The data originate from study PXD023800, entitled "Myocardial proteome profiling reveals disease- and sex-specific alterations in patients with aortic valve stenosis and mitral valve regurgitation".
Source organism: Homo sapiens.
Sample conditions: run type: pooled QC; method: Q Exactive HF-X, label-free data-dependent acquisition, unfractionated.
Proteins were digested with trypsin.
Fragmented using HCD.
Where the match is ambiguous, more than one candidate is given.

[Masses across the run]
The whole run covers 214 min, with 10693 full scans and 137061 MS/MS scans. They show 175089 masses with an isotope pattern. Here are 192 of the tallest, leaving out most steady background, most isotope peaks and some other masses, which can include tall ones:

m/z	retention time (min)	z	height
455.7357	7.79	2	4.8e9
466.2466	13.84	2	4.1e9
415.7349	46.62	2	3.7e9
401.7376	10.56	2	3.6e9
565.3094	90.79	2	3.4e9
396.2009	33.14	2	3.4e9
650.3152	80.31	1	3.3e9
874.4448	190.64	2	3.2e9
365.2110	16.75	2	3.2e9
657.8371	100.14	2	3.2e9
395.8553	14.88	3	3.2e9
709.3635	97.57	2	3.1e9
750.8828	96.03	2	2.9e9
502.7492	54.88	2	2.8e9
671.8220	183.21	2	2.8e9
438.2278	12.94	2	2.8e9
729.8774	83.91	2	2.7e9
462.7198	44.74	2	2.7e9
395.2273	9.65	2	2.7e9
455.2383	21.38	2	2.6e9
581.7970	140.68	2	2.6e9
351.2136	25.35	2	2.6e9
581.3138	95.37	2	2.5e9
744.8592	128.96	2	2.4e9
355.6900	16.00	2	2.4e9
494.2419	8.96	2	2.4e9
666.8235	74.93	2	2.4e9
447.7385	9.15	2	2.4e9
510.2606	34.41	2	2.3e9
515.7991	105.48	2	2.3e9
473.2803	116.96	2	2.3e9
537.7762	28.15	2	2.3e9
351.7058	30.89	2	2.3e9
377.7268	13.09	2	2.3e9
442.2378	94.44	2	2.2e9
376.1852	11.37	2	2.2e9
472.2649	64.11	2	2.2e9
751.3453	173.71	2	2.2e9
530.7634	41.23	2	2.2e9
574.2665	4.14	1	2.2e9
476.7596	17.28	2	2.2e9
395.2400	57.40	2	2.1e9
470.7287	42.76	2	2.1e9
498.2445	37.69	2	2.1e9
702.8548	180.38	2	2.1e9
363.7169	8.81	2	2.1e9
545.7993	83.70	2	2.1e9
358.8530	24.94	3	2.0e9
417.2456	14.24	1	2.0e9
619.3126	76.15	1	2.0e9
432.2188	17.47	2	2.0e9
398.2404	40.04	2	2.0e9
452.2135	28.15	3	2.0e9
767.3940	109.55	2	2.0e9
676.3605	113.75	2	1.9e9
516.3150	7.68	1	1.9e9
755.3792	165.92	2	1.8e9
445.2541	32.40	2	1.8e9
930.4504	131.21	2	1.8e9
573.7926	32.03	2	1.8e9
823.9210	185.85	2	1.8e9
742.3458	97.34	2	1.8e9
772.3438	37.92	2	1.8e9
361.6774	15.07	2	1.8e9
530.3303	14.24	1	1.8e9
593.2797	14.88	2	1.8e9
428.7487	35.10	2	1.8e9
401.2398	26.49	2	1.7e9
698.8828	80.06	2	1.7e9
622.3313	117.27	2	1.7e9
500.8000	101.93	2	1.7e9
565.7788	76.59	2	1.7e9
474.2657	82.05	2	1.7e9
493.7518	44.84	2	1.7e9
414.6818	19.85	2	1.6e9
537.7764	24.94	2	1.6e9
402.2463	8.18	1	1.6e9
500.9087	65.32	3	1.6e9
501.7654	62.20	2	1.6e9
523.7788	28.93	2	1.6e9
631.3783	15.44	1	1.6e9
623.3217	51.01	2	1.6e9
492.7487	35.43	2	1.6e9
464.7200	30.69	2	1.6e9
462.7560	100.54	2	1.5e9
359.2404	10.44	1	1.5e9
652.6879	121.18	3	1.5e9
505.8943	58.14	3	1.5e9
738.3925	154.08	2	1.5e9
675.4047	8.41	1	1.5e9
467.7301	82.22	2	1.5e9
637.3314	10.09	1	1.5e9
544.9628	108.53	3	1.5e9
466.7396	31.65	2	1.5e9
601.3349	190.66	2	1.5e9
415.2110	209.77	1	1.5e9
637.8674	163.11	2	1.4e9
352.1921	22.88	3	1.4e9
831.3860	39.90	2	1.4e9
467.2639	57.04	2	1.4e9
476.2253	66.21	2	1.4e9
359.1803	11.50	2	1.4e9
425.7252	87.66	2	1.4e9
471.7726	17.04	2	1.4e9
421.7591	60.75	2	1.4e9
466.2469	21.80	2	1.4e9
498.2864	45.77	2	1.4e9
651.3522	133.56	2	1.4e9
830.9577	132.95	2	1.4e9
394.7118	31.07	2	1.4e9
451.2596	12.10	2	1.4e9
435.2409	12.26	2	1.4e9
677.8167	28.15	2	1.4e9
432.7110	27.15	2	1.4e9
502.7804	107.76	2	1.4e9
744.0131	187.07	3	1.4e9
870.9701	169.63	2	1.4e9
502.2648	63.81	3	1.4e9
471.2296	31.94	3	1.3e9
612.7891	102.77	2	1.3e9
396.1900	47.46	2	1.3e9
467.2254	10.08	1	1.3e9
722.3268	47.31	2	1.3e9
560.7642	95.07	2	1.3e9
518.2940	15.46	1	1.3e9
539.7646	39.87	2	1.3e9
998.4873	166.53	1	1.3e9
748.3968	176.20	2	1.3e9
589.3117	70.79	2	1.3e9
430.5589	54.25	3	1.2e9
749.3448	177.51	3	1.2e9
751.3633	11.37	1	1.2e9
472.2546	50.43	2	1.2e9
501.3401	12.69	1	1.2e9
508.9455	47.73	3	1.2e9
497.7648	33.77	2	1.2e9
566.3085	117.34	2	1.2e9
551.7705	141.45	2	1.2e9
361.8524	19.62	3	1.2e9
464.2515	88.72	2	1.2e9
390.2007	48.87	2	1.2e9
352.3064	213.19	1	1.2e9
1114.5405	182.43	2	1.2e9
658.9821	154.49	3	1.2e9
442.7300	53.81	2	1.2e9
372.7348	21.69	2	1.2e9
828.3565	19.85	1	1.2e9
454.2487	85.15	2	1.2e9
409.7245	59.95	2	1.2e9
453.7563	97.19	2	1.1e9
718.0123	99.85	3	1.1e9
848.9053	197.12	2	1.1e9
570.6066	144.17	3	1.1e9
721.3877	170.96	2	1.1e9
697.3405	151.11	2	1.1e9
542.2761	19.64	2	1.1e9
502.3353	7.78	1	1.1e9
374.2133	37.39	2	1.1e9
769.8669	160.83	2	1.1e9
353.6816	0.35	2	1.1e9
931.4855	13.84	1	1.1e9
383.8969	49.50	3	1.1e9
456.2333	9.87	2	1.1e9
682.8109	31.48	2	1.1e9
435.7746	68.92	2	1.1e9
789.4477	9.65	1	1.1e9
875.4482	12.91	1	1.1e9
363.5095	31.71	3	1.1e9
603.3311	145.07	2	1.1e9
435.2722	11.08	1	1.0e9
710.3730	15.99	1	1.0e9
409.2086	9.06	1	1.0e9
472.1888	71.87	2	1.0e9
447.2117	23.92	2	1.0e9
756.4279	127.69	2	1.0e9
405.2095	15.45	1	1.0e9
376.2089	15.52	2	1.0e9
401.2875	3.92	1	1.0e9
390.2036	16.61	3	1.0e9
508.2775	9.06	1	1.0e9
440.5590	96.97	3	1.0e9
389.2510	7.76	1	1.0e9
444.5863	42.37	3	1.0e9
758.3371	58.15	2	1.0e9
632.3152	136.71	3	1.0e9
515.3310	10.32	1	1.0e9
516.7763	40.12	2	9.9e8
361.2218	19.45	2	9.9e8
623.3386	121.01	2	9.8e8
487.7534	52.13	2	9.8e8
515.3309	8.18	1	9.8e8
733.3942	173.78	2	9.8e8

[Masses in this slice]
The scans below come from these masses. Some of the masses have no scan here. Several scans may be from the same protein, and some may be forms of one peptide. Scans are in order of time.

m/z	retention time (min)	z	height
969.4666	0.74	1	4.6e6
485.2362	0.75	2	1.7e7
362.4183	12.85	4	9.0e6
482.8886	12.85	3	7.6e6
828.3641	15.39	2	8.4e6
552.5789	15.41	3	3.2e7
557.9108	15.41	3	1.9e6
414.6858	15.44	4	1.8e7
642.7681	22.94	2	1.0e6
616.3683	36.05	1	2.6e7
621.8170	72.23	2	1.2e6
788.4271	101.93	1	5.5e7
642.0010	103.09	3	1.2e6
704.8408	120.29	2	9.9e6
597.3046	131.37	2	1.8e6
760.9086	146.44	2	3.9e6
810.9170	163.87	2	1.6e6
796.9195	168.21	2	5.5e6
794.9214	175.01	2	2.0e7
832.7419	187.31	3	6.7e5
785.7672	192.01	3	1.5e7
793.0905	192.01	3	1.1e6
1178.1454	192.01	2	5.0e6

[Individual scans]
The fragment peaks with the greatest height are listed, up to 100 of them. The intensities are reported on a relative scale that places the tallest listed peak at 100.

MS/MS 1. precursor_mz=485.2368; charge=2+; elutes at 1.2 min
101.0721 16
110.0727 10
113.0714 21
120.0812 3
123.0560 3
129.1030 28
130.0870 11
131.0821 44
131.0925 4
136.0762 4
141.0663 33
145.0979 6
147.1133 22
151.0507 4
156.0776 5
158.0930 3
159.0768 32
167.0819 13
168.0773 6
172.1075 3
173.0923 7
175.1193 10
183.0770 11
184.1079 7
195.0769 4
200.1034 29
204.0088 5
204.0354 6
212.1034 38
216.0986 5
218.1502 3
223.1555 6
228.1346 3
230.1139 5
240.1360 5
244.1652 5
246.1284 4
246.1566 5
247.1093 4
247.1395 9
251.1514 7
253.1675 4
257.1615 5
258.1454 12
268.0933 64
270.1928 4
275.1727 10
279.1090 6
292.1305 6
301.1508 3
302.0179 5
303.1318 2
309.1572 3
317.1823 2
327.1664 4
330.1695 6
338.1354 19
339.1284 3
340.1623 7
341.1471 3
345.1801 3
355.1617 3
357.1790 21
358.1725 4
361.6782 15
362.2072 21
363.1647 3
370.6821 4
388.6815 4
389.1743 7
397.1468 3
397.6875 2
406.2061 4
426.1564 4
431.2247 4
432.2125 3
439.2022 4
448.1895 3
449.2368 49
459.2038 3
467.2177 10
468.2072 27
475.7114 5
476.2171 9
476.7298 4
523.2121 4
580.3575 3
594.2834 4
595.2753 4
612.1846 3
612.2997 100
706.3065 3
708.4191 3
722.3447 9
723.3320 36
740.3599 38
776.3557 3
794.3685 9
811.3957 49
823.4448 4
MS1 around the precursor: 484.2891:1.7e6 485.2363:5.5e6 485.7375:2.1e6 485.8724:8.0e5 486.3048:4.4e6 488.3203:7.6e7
Proposed sequence: GTAQYSSQK, almost certain
From: Plakophilin-2 (PKP2, Q99959)
Peak labels: 101.0721 is Imm-Q | 129.1030 is y1-H2O | 130.0870 is y1-NH3 | 131.0821 is a2 | 136.0762 is Imm-Y | 141.0663 is b2-H2O | 145.0979 is internal TA-CO | 147.1133 is y1 | 159.0768 is b2 | 172.1075 is internal AQ-CO | 173.0923 is internal TA | 200.1034 is internal AQ | 212.1034 is b3-H2O | 216.0986 is internal SQ | 230.1139 is b3 | 257.1615 is y2-H2O | 258.1454 is y2-NH3 | 275.1727 is y2 | 292.1305 is internal QY | 301.1508 is internal TAQ | 303.1318 is internal SSQ | 338.1354 is internal YSS | 340.1623 is b4-H2O | 341.1471 is b4-NH3 | 345.1801 is y3-NH3 | 358.1725 is b4 | 361.6782 is y6-H2O++ | 362.2072 is y3 | 363.1647 is internal AQY | 370.6821 is y6++ | 397.6875 is y7-NH3++ | 406.2061 is y7++ | 431.2247 is y4-H2O | 432.2125 is y4-NH3 | 449.2368 is y4 | 595.2753 is y5-NH3 | 612.2997 is y5 | 722.3447 is y6-H2O | 723.3320 is y6-NH3 | 740.3599 is y6 | 794.3685 is y7-NH3 | 811.3957 is y7

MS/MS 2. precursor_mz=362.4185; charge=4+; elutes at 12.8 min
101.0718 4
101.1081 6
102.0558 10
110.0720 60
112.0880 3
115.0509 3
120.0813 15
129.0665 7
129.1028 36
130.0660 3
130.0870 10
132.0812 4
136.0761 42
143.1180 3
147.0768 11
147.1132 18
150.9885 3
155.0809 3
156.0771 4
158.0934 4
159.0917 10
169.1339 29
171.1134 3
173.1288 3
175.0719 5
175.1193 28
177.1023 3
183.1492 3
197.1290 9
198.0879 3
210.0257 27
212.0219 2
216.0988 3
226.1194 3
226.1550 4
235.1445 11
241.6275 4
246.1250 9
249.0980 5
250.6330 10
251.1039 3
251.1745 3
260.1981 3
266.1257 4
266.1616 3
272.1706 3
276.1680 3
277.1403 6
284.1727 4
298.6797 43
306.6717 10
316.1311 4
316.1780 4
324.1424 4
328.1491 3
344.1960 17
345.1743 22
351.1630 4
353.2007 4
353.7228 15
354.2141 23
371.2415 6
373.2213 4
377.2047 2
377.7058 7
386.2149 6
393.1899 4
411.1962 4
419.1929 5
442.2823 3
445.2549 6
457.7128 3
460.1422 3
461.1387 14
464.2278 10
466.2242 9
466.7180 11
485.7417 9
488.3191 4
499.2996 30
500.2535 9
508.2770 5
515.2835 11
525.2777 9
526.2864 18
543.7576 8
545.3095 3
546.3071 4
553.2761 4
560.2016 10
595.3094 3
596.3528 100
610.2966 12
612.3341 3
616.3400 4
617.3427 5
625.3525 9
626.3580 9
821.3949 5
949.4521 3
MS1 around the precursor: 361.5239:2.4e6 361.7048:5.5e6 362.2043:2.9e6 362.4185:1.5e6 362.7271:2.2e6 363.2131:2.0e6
Proposed sequence: SSWHQSSFHSTR, almost certain
From: Plakophilin-2 (PKP2, Q99959)
Peak labels: 101.0718 is Imm-Q | 110.0720 is Imm-H | 112.0880 is Imm-R-NH3 | 120.0813 is Imm-F | 147.0768 is a2 | 158.0934 is y1-NH3 | 159.0917 is Imm-W | 175.0719 is b2 | 175.1193 is y1 | 241.6275 is y4-H2O++ | 250.6330 is y4++ | 276.1680 is y2 | 411.1962 is y7++ | 466.2242 is y8-H2O++ | 466.7180 is y8-NH3++ | 500.2535 is y4 | 543.7576 is y9++ | 821.3949 is y7 | 949.4521 is y8

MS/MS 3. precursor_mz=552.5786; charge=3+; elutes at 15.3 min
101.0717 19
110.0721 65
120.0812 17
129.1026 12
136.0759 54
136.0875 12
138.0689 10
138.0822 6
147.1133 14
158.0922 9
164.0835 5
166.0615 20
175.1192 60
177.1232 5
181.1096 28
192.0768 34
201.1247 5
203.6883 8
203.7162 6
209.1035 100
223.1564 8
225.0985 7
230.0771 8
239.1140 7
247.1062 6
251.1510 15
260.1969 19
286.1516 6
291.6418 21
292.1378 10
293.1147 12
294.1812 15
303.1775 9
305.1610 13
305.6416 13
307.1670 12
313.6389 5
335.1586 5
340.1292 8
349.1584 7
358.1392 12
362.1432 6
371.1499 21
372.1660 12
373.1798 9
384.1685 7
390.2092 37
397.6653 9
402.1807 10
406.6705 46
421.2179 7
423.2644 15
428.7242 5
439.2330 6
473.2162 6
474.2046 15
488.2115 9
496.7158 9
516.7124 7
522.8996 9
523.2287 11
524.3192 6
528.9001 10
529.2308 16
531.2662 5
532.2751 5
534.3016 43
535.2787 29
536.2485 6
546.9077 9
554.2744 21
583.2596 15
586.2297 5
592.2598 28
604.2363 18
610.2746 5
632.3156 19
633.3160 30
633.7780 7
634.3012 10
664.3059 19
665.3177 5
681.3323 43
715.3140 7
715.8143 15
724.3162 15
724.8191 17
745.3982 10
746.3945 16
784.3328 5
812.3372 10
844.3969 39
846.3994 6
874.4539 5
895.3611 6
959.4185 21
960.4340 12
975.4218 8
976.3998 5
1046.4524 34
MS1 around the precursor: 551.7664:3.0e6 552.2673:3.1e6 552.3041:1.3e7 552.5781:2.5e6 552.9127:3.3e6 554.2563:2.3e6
Proposed sequence: AHYTHSDYQYSQR, almost certain
From: Plakophilin-2 (PKP2, Q99959)
Peak labels: 101.0717 is Imm-Q | 110.0721 is Imm-H | 136.0759 is Imm-Y | 158.0922 is y1-NH3 | 175.1192 is y1 | 181.1096 is a2 | 209.1035 is b2 | 225.0985 is internal HS | 239.1140 is internal TH | 286.1516 is y2-NH3 | 303.1775 is y2 | 305.6416 is b5++ | 349.1584 is b6++ | 372.1660 is b3 | 373.1798 is y3-NH3 | 384.1685 is internal HYT-H2O | 390.2092 is y3 | 397.6653 is b7-H2O++ | 402.1807 is internal HYT | 406.6705 is b7++ | 473.2162 is b4 | 528.9001 is y12+++ | 529.2308 is y12+++ iso1 | 536.2485 is y4-NH3 | 546.9077 is precursor-NH3+++ | 583.2596 is y9-H2O++ | 592.2598 is y9++ | 610.2746 is b5 | 633.7780 is y10-H2O++ | 664.3059 is y5-NH3 | 681.3323 is y5 | 715.3140 is y11-H2O++ | 724.3162 is y11++ | 724.8191 is y11++ iso1 | 784.3328 is y12-NH3++ | 812.3372 is b7 | 844.3969 is y6 | 959.4185 is y7 | 1046.4524 is y8

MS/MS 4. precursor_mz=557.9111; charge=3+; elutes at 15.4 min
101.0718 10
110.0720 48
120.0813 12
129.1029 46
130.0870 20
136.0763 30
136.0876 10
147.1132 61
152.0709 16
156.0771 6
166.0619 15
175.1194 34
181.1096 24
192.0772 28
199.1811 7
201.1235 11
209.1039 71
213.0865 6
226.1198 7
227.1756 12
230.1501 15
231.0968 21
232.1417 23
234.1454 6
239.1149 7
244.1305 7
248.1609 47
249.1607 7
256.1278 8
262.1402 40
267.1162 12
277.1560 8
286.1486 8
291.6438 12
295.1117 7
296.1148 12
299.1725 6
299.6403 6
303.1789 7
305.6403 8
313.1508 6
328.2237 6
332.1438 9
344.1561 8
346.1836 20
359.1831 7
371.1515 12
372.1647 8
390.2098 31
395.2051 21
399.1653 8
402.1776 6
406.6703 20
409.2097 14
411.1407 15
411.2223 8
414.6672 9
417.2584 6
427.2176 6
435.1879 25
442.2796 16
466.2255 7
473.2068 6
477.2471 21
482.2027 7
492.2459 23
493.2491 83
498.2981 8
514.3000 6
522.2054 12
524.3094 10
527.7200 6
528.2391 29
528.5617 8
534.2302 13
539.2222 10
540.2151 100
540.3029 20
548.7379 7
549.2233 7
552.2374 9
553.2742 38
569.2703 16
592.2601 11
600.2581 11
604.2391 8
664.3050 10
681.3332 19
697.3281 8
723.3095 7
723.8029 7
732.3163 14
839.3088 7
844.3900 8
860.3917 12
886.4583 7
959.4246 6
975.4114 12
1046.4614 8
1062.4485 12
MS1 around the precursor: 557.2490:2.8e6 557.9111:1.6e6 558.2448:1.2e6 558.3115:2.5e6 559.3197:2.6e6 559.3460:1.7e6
Proposed sequence: not identified

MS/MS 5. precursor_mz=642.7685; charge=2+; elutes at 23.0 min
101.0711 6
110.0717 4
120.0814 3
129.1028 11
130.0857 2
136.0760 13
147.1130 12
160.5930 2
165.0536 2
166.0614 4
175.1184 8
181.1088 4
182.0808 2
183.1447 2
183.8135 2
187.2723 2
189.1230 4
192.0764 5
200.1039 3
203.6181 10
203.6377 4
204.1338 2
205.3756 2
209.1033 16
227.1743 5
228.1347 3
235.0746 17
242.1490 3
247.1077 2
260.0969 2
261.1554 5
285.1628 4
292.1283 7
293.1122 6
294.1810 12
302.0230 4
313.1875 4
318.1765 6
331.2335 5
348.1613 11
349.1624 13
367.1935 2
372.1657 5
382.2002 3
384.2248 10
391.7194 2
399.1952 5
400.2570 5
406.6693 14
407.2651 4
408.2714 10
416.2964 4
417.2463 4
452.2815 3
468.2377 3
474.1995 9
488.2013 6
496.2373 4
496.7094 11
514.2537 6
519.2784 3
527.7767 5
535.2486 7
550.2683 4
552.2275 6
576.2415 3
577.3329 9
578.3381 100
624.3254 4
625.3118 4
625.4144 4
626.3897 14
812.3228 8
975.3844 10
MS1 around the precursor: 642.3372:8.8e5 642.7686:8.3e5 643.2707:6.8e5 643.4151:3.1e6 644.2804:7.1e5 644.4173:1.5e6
Relative to scan 3, this peptide measures about 371.19 Da lighter. Recurring here: that scan's b2, b3, b7 and b7++.
Proposed sequence: AHYTHSDYQY, almost certain
From: Plakophilin-2 (PKP2, Q99959)
Peak labels: 101.0711 is Imm-Q | 110.0717 is Imm-H | 136.0760 is Imm-Y | 181.1088 is a2 | 182.0808 is y1 | 209.1033 is b2 | 292.1283 is y2-H2O | 293.1122 is y2-NH3 | 372.1657 is b3 | 406.6693 is b7++ | 488.2013 is b8++ | 552.2275 is b9++ | 812.3228 is b7 | 975.3844 is b8

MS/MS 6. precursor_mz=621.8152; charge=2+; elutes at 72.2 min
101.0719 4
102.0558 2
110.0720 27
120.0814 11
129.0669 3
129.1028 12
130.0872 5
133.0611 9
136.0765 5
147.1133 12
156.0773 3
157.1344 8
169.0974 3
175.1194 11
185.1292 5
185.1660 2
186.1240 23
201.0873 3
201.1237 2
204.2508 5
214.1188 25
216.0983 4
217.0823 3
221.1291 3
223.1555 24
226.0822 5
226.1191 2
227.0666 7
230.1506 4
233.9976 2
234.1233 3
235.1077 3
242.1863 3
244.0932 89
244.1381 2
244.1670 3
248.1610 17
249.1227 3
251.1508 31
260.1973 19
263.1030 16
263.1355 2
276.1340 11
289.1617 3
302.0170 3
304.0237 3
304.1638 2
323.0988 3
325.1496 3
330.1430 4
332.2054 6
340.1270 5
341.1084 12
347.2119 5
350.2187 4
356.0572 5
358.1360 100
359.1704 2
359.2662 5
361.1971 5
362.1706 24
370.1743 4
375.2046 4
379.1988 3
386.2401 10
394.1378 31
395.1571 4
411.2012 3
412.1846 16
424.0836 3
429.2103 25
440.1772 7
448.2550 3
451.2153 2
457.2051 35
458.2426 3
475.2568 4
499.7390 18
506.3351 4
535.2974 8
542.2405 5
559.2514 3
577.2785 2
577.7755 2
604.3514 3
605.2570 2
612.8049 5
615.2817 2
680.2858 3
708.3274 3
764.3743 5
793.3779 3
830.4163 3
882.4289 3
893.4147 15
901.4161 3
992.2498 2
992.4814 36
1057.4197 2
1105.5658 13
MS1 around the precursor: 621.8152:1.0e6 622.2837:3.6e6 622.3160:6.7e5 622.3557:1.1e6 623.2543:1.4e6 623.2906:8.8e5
Proposed sequence: HLVENDFVGGR, almost certain
From: Plakophilin-2 (PKP2, Q99959)
Peak labels: 102.0558 is Imm-E | 110.0720 is Imm-H | 120.0814 is Imm-F | 175.1194 is y1 | 214.1188 is internal VGG | 223.1555 is a2 | 251.1508 is b2 | 289.1617 is y3 | 304.1638 is internal FVG | 332.2054 is b3-H2O | 350.2187 is b3 | 362.1706 is internal DFV | 535.2974 is y5 | 612.8049 is precursor-H2O++ | 708.3274 is b6 | 764.3743 is y7 | 893.4147 is y8 | 992.4814 is y9 | 1105.5658 is y10

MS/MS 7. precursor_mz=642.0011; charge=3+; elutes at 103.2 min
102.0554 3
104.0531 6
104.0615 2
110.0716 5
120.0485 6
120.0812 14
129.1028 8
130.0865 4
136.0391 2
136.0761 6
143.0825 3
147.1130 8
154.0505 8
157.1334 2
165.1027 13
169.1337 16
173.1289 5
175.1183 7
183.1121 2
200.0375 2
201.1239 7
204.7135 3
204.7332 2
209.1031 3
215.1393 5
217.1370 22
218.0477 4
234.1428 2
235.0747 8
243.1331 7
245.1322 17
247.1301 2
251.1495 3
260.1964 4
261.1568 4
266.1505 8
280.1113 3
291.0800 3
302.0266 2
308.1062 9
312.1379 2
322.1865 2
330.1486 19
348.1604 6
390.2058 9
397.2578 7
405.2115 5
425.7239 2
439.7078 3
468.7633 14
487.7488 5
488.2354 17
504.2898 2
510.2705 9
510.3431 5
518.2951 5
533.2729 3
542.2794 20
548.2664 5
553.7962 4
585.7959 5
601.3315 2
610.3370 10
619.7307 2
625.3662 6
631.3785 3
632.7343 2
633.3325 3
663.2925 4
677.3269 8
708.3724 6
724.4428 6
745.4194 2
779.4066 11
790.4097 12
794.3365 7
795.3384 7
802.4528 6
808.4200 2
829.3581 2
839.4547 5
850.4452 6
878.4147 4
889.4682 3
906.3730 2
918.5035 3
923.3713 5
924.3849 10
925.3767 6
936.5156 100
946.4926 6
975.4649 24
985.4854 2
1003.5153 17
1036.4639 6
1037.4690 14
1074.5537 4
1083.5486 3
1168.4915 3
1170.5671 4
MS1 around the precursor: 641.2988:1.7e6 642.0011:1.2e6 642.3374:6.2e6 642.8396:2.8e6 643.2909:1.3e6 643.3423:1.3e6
Proposed sequence: AHLTVGQ[+0.9840]AAAGGSGNLLTER, highly likely
From: Plakophilin-2 (PKP2, Q99959)
Peak labels: 102.0554 is Imm-E | 110.0716 is Imm-H | 175.1183 is y1 | 209.1031 is b2 | 322.1865 is b3 | 390.2058 is b8++ | 405.2115 is y3 | 425.7239 is b9++ | 504.2898 is b5-H2O | 518.2951 is y4 | 631.3785 is y5 | 708.3724 is b7 | 745.4194 is y6 | 779.4066 is b8 | 802.4528 is y7 | 850.4452 is b9 | 889.4682 is y8 | 946.4926 is y9 | 1003.5153 is y10 | 1074.5537 is y11

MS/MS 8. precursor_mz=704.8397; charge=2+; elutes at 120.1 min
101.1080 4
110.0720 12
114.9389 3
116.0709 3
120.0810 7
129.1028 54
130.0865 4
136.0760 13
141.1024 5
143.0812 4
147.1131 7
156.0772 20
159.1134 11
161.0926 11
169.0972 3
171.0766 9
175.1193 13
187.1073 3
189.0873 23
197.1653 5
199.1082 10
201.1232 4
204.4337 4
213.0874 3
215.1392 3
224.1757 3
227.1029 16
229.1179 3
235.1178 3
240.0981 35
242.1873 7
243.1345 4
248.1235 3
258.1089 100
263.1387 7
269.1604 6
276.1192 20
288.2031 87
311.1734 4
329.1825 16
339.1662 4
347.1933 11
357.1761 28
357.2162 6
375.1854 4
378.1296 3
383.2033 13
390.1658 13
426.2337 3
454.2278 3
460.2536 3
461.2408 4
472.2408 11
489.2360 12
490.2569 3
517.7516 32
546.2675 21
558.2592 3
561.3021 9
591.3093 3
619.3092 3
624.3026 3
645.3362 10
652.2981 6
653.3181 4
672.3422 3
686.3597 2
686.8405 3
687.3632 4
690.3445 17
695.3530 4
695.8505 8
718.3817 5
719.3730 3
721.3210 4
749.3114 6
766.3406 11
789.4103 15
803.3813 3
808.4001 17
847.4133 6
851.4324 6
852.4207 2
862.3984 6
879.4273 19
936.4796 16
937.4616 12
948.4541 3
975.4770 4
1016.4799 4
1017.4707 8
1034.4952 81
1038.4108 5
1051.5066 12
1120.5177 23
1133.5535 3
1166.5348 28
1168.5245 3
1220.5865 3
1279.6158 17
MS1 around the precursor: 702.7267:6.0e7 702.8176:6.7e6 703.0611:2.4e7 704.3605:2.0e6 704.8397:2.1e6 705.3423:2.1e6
Proposed sequence: TSSVPEYVYNLH, almost certain
From: Plakophilin-2 (PKP2, Q99959)
Peak labels: 110.0720 is Imm-H | 136.0760 is Imm-Y | 156.0772 is y1 | 159.1134 is internal SV-CO | 161.0926 is a2 | 169.0972 is internal SV-H2O | 171.0766 is b2-H2O | 187.1073 is internal SV | 189.0873 is b2 | 199.1082 is internal PE-CO | 227.1029 is internal PE | 248.1235 is a3 | 258.1089 is b3-H2O | 263.1387 is internal YV | 269.1604 is y2 | 276.1192 is b3 | 347.1933 is a4 | 357.1761 is b4-H2O | 375.1854 is b4 | 383.2033 is y3 | 390.1658 is internal PEY | 454.2278 is b5-H2O | 472.2408 is b5 | 489.2360 is internal VPEY | 517.7516 is y8++ | 546.2675 is y4 | 645.3362 is y5 | 652.2981 is internal PEYVY | 766.3406 is internal PEYVYN | 808.4001 is y6 | 1016.4799 is y8-H2O | 1017.4707 is y8-NH3 | 1034.4952 is y8 | 1133.5535 is y9 | 1220.5865 is y10

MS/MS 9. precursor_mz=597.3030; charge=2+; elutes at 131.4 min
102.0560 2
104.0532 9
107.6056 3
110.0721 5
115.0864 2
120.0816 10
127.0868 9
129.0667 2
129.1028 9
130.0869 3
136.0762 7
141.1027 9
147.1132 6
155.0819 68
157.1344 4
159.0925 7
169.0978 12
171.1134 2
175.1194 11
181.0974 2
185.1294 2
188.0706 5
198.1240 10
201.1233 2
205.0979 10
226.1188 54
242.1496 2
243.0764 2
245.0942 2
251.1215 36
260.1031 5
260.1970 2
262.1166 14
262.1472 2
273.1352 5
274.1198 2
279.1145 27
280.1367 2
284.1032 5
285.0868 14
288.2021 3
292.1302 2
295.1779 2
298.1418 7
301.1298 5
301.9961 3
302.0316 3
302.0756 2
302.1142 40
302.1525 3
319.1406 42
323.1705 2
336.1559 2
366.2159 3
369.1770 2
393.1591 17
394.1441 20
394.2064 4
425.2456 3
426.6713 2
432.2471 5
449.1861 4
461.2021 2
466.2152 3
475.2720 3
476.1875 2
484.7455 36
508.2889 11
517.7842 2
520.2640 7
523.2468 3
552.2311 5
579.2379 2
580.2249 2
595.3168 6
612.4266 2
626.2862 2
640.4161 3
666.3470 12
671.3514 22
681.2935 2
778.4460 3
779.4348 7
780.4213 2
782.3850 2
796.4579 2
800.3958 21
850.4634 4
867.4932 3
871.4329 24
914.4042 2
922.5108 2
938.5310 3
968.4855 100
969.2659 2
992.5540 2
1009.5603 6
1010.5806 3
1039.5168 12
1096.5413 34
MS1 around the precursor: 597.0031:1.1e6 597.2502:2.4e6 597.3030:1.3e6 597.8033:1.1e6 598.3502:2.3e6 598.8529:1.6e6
Proposed sequence: PGAPAEYGYIR, almost certain
From: Plakophilin-2 (PKP2, Q99959)
Peak labels: 102.0560 is Imm-E | 127.0868 is a2 | 129.0667 is internal GA | 136.0762 is Imm-Y | 141.1027 is internal AP-CO | 155.0819 is b2 | 169.0978 is internal AP | 175.1194 is y1 | 198.1240 is a3 | 226.1188 is b3 | 288.2021 is y2 | 295.1779 is a4 | 298.1418 is internal PAE | 323.1705 is b4 | 366.2159 is a5 | 369.1770 is internal APAE | 394.2064 is b5 | 461.2021 is internal PAEY | 484.7455 is y8++ | 508.2889 is y4 | 520.2640 is y9++ | 523.2468 is b6 | 671.3514 is y5 | 782.3850 is y6-H2O | 800.3958 is y6 | 871.4329 is y7 | 968.4855 is y8 | 1039.5168 is y9 | 1096.5413 is y10

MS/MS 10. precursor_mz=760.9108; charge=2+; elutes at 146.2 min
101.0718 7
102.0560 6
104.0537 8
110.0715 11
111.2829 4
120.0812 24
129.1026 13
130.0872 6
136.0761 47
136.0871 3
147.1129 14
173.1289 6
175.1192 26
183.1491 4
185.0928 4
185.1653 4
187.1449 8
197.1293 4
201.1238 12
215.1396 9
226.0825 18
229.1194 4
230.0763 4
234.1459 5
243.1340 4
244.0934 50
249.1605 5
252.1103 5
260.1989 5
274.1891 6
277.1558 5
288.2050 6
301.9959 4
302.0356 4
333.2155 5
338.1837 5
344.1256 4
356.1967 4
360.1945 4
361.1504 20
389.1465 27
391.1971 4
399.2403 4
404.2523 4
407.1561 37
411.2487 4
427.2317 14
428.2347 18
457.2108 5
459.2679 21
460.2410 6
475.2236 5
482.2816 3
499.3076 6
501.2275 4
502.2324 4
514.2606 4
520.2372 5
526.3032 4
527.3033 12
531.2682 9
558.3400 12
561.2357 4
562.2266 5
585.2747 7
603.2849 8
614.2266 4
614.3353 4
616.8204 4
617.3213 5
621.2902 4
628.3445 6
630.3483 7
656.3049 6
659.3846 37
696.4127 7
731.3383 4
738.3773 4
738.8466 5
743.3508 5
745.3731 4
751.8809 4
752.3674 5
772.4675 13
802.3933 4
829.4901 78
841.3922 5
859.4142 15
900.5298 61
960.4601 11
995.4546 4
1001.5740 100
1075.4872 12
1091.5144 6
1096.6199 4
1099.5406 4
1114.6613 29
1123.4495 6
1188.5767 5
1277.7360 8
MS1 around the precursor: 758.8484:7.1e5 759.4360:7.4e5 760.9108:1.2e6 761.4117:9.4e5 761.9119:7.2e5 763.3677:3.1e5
Proposed sequence: ENYLTAGLTVGQVR, almost certain
From: Plakophilin-2 (PKP2, Q99959)
Peak labels: 101.0718 is Imm-Q | 102.0560 is a1 | 136.0761 is Imm-Y | 173.1289 is internal TV-CO | 175.1192 is y1 | 187.1449 is internal LT-CO | 197.1293 is internal LT-H2O | 201.1238 is internal TV | 215.1396 is internal LT | 226.0825 is b2-H2O | 244.0934 is b2 | 249.1605 is internal YL-CO | 274.1891 is y2 | 277.1558 is internal YL | 389.1465 is b3-H2O | 391.1971 is internal NYL | 407.1561 is b3 | 459.2679 is y4 | 502.2324 is b4-H2O | 520.2372 is b4 | 558.3400 is y5 | 603.2849 is b5-H2O | 621.2902 is b5 | 659.3846 is y6 | 731.3383 is b7-H2O | 772.4675 is y7 | 829.4901 is y8 | 900.5298 is y9 | 1001.5740 is y10 | 1114.6613 is y11 | 1277.7360 is y12

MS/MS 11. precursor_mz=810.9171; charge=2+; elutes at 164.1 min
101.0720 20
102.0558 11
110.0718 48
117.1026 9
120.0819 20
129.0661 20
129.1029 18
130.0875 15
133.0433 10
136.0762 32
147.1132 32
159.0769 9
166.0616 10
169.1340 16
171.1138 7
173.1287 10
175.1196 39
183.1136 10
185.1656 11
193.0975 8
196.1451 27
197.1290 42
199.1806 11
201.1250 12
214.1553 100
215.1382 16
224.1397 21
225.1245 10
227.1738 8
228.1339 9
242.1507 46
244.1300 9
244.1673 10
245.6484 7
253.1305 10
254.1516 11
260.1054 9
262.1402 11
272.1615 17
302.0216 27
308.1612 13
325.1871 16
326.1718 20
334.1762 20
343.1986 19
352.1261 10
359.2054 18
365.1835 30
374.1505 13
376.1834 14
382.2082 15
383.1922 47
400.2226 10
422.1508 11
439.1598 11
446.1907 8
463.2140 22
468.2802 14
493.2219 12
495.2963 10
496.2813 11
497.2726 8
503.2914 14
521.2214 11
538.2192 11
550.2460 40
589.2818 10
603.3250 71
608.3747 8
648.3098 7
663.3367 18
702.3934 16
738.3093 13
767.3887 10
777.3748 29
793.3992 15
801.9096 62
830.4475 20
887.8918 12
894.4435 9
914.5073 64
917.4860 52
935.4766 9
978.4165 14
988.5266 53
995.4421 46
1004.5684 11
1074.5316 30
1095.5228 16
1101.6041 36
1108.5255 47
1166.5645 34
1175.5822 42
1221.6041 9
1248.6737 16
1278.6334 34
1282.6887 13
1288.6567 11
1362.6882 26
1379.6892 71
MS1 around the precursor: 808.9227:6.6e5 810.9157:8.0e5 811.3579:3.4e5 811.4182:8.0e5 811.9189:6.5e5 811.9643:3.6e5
Proposed sequence: QITGLLW[+31.9898]NLSSNDK, highly likely
From: a variant or close relative of Plakophilin-2 (PKP2, Q99959)
Peak labels: 101.0720 is a1 | 129.1029 is y1-H2O | 130.0875 is y1-NH3 | 147.1132 is y1 | 214.1553 is a2 | 224.1397 is b2-H2O | 225.1245 is b2-NH3 | 242.1507 is b2 | 244.1300 is y2-H2O | 254.1516 is internal ITG-H2O | 262.1402 is y2 | 272.1615 is internal ITG | 325.1871 is b3-H2O | 326.1718 is b3-NH3 | 343.1986 is b3 | 376.1834 is y3 | 382.2082 is b4-H2O | 383.1922 is b4-NH3 | 400.2226 is b4 | 446.1907 is y4-NH3 | 463.2140 is y4 | 495.2963 is b5-H2O | 496.2813 is b5-NH3 | 550.2460 is y5 | 608.3747 is b6-H2O | 663.3367 is y6 | 777.3748 is y7 | 801.9096 is precursor-H2O++ | 978.4165 is y8-NH3 | 995.4421 is y8 | 1108.5255 is y9 | 1221.6041 is y10 | 1278.6334 is y11 | 1379.6892 is y12

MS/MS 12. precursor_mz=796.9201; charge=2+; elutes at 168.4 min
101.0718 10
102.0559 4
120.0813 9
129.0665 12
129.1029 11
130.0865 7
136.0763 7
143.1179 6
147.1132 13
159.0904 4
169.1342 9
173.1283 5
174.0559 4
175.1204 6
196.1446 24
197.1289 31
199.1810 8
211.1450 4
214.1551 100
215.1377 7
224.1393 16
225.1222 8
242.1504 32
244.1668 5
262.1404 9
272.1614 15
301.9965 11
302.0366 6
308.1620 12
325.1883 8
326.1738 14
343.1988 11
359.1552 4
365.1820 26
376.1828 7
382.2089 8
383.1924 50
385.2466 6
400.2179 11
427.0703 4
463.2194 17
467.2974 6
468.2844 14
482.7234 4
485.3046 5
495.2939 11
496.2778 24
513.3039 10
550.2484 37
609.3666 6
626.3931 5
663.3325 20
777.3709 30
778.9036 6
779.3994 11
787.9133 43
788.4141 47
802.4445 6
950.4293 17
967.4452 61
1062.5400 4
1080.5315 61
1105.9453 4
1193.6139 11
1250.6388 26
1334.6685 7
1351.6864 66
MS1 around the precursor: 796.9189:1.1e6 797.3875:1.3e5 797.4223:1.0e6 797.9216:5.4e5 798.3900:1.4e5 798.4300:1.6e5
Relative to scan 11, the neutral mass is about 27.99 Da lighter. Shared peaks include scan 11's b4, y1, y2, y3, y4, y5, y6 and y7. Moved by the same mass: scan 11's y8 to 967.4452, y9 to 1080.5315, y10 to 1193.6139, y11 to 1250.6388, y12 to 1351.6864.
Proposed sequence: QITGLLW[+3.9949]NLSSNDK, highly likely
From: a variant or close relative of Plakophilin-2 (PKP2, Q99959)
Peak labels: 101.0718 is a1 | 129.1029 is y1-H2O | 130.0865 is y1-NH3 | 147.1132 is y1 | 159.0904 is Imm-W | 197.1289 is internal IT-H2O | 214.1551 is a2 | 215.1377 is internal IT | 224.1393 is b2-H2O | 225.1222 is b2-NH3 | 242.1504 is b2 | 262.1404 is y2 | 272.1614 is internal ITG | 325.1883 is b3-H2O | 326.1738 is b3-NH3 | 343.1988 is b3 | 359.1552 is y3-NH3 | 376.1828 is y3 | 382.2089 is b4-H2O | 383.1924 is b4-NH3 | 385.2466 is internal ITGL | 400.2179 is b4 | 463.2194 is y4 | 495.2939 is b5-H2O | 496.2778 is b5-NH3 | 513.3039 is b5 | 550.2484 is y5 | 609.3666 is b6-NH3 | 626.3931 is b6 | 663.3325 is y6 | 777.3709 is y7 | 787.9133 is precursor-H2O++ | 788.4141 is precursor-NH3++ | 950.4293 is y8-NH3 | 967.4452 is y8 | 1080.5315 is y9 | 1193.6139 is y10 | 1250.6388 is y11 | 1334.6685 is y12-NH3 | 1351.6864 is y12

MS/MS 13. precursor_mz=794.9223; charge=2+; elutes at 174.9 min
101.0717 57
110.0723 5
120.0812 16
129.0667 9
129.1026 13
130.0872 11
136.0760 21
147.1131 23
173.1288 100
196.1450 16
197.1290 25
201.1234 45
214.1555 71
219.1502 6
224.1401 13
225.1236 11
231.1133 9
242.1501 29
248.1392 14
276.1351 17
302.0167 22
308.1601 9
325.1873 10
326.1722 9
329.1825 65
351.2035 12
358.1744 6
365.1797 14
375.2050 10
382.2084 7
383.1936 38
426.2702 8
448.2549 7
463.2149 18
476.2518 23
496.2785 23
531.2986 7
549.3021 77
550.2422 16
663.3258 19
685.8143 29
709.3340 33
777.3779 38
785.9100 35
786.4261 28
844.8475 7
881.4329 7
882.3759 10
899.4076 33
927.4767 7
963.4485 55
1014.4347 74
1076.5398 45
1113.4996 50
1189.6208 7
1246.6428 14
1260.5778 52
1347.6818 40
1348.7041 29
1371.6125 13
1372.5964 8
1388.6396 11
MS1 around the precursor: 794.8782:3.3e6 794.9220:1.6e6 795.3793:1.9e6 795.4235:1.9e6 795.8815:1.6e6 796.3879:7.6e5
Compared with scan 12, this peptide measures about 4.00 Da lighter. Shared peaks include scan 12's b2, y1, y4, y5, y6 and y7. Moved by the same mass: that scan's y8 to 963.4485, y9 to 1076.5398, y10 to 1189.6208, y11 to 1246.6428, y12 to 1347.6818.
Proposed sequence: QITGLLWNLSSNDK, almost certain
From: a variant or close relative of Plakophilin-2 (PKP2, Q99959)
Peak labels: 101.0717 is a1 | 129.1026 is y1-H2O | 130.0872 is y1-NH3 | 147.1131 is y1 | 214.1555 is a2 | 224.1401 is b2-H2O | 225.1236 is b2-NH3 | 242.1501 is b2 | 325.1873 is b3-H2O | 326.1722 is b3-NH3 | 358.1744 is y3-H2O | 382.2084 is b4-H2O | 383.1936 is b4-NH3 | 463.2149 is y4 | 496.2785 is b5-NH3 | 550.2422 is y5 | 663.3258 is y6 | 777.3779 is y7 | 785.9100 is precursor-H2O++ | 963.4485 is y8 | 1076.5398 is y9 | 1189.6208 is y10 | 1246.6428 is y11 | 1347.6818 is y12

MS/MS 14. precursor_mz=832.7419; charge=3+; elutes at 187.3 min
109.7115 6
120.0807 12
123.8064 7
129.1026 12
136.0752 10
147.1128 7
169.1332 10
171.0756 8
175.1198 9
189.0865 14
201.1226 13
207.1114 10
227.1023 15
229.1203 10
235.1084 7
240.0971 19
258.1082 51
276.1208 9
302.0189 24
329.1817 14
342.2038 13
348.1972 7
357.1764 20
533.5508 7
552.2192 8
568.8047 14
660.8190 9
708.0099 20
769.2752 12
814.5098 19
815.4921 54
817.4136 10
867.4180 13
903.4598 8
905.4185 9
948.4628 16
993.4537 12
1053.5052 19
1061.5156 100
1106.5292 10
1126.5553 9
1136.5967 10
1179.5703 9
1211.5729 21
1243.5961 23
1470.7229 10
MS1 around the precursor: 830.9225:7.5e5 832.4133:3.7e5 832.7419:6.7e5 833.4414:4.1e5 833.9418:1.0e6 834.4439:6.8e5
Compared with scan 8, this peptide measures about 1087.54 Da heavier. Shared peaks include scan 8's b2 and b3. Moved by the same mass, divided by the ion's charge: scan 8's y1 to 1243.5961 (y11 here), y3 to 1470.7229 (y13 here), y8++ to 1061.5156 (y18++ here).
Proposed sequence: TSSVPEYVYNLHLVEN[+0.9840]DFVGGR, more likely than not
From: Plakophilin-2 (PKP2, Q99959), if the peptide is right
Peak labels: 120.0807 is Imm-F | 136.0752 is Imm-Y | 171.0756 is b2-H2O | 175.1198 is y1 | 189.0865 is b2 | 227.1023 is internal PE | 258.1082 is b3-H2O | 276.1208 is b3 | 342.2038 is internal LVE | 357.1764 is b4-H2O | 817.4136 is y14++ | 948.4628 is y16++ | 993.4537 is y9 | 1061.5156 is y18++ | 1106.5292 is y10 | 1243.5961 is y11 | 1470.7229 is y13

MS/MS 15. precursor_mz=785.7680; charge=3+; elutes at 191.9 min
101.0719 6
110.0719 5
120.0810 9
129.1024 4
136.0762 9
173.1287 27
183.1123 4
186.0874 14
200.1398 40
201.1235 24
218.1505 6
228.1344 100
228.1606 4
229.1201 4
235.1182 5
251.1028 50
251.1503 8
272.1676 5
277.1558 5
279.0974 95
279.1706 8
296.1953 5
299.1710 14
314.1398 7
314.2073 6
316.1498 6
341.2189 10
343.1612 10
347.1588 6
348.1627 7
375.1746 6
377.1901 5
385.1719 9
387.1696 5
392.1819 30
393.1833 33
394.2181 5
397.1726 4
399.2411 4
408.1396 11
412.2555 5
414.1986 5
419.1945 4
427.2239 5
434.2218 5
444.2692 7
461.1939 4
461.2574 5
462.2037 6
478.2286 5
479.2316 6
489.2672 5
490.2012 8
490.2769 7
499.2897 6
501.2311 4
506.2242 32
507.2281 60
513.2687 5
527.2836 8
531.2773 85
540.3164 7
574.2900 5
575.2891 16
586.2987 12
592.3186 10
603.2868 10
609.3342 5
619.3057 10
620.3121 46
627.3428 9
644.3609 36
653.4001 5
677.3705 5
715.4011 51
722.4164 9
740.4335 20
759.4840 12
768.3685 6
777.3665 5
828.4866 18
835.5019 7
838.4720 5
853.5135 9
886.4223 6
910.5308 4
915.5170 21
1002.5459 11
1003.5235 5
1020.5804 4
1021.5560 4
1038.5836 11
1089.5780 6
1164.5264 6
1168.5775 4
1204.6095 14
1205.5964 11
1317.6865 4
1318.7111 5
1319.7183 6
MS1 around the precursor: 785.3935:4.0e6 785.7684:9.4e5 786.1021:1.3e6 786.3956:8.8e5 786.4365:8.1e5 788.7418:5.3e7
Proposed sequence: TVLGQQILGQLDSSSLALPSEAK, almost certain
From: Plakophilin-2 (PKP2, Q99959)
Peak labels: 101.0719 is Imm-Q | 129.1024 is y1-H2O | 173.1287 is a2 | 183.1123 is b2-H2O | 200.1398 is y2-H2O | 201.1235 is b2 | 218.1505 is y2 | 296.1953 is b3-H2O | 299.1710 is internal LGQ | 314.2073 is b3 | 316.1498 is internal LDS | 385.1719 is internal PSEA | 412.2555 is internal QILG | 414.1986 is internal GQLD | 434.2218 is y4 | 499.2897 is b5 | 513.2687 is y5-H2O | 531.2773 is y5 | 609.3342 is b6-H2O | 627.3428 is b6 | 644.3609 is y6 | 715.4011 is y7 | 722.4164 is b7-H2O | 740.4335 is b7 | 828.4866 is y8 | 835.5019 is b8-H2O | 853.5135 is b8 | 910.5308 is b9 | 915.5170 is y9 | 1002.5459 is y10 | 1020.5804 is b10-H2O | 1021.5560 is y20++ | 1038.5836 is b10 | 1089.5780 is y11 | 1204.6095 is y12 | 1317.6865 is y13

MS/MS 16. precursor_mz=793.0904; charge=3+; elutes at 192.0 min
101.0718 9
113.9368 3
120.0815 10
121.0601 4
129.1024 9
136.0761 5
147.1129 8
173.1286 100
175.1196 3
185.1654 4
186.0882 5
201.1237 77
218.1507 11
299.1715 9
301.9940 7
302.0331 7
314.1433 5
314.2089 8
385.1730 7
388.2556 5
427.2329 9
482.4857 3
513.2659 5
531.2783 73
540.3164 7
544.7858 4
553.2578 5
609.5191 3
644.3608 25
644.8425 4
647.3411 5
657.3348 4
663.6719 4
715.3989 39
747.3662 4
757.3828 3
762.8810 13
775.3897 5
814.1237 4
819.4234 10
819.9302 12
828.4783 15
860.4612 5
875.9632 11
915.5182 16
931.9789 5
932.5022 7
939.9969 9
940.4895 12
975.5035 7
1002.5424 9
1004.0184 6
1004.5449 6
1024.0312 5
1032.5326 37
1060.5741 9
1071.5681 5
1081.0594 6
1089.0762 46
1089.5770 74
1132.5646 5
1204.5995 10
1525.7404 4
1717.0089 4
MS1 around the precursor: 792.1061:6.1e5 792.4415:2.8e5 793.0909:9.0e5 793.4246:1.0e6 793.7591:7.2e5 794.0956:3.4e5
Proposed sequence: no reliable match

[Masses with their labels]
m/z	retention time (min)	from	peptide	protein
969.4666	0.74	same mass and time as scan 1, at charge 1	GTAQYSSQK	PKP2
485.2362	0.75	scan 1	GTAQYSSQK	PKP2
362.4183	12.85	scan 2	SSWHQSSFHSTR	PKP2
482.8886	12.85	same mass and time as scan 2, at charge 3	SSWHQSSFHSTR	PKP2
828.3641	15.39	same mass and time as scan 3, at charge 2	AHYTHSDYQYSQR	PKP2
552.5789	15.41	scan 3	AHYTHSDYQYSQR	PKP2
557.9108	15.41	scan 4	unknown	-
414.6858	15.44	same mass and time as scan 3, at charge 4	AHYTHSDYQYSQR	PKP2
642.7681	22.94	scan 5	AHYTHSDYQY	PKP2
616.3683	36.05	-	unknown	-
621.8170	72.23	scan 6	HLVENDFVGGR	PKP2
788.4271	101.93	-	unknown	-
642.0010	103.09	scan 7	AHLTVGQ[+0.9840]AAAGGSGNLLTER	PKP2
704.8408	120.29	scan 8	TSSVPEYVYNLH	PKP2
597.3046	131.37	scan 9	PGAPAEYGYIR	PKP2
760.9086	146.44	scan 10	ENYLTAGLTVGQVR	PKP2
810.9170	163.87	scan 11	QITGLLW[+31.9898]NLSSNDK	a variant or close relative of PKP2
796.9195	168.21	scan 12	QITGLLW[+3.9949]NLSSNDK	a variant or close relative of PKP2
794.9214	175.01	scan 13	QITGLLWNLSSNDK	a variant or close relative of PKP2
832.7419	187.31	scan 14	TSSVPEYVYNLHLVEN[+0.9840]DFVGGR (uncertain)	PKP2, if the peptide is right
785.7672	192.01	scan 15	TVLGQQILGQLDSSSLALPSEAK	PKP2
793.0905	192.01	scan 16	unknown	-
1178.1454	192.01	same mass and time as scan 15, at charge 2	TVLGQQILGQLDSSSLALPSEAK	PKP2

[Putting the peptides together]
- Scans 1, 2, 3, 5, 6, 7, 8, 9, 10, 11, 12, 13 and 15: 11 peptides of Plakophilin-2 (PKP2, Q99959) or of its close relatives. Scan 14 may belong here too.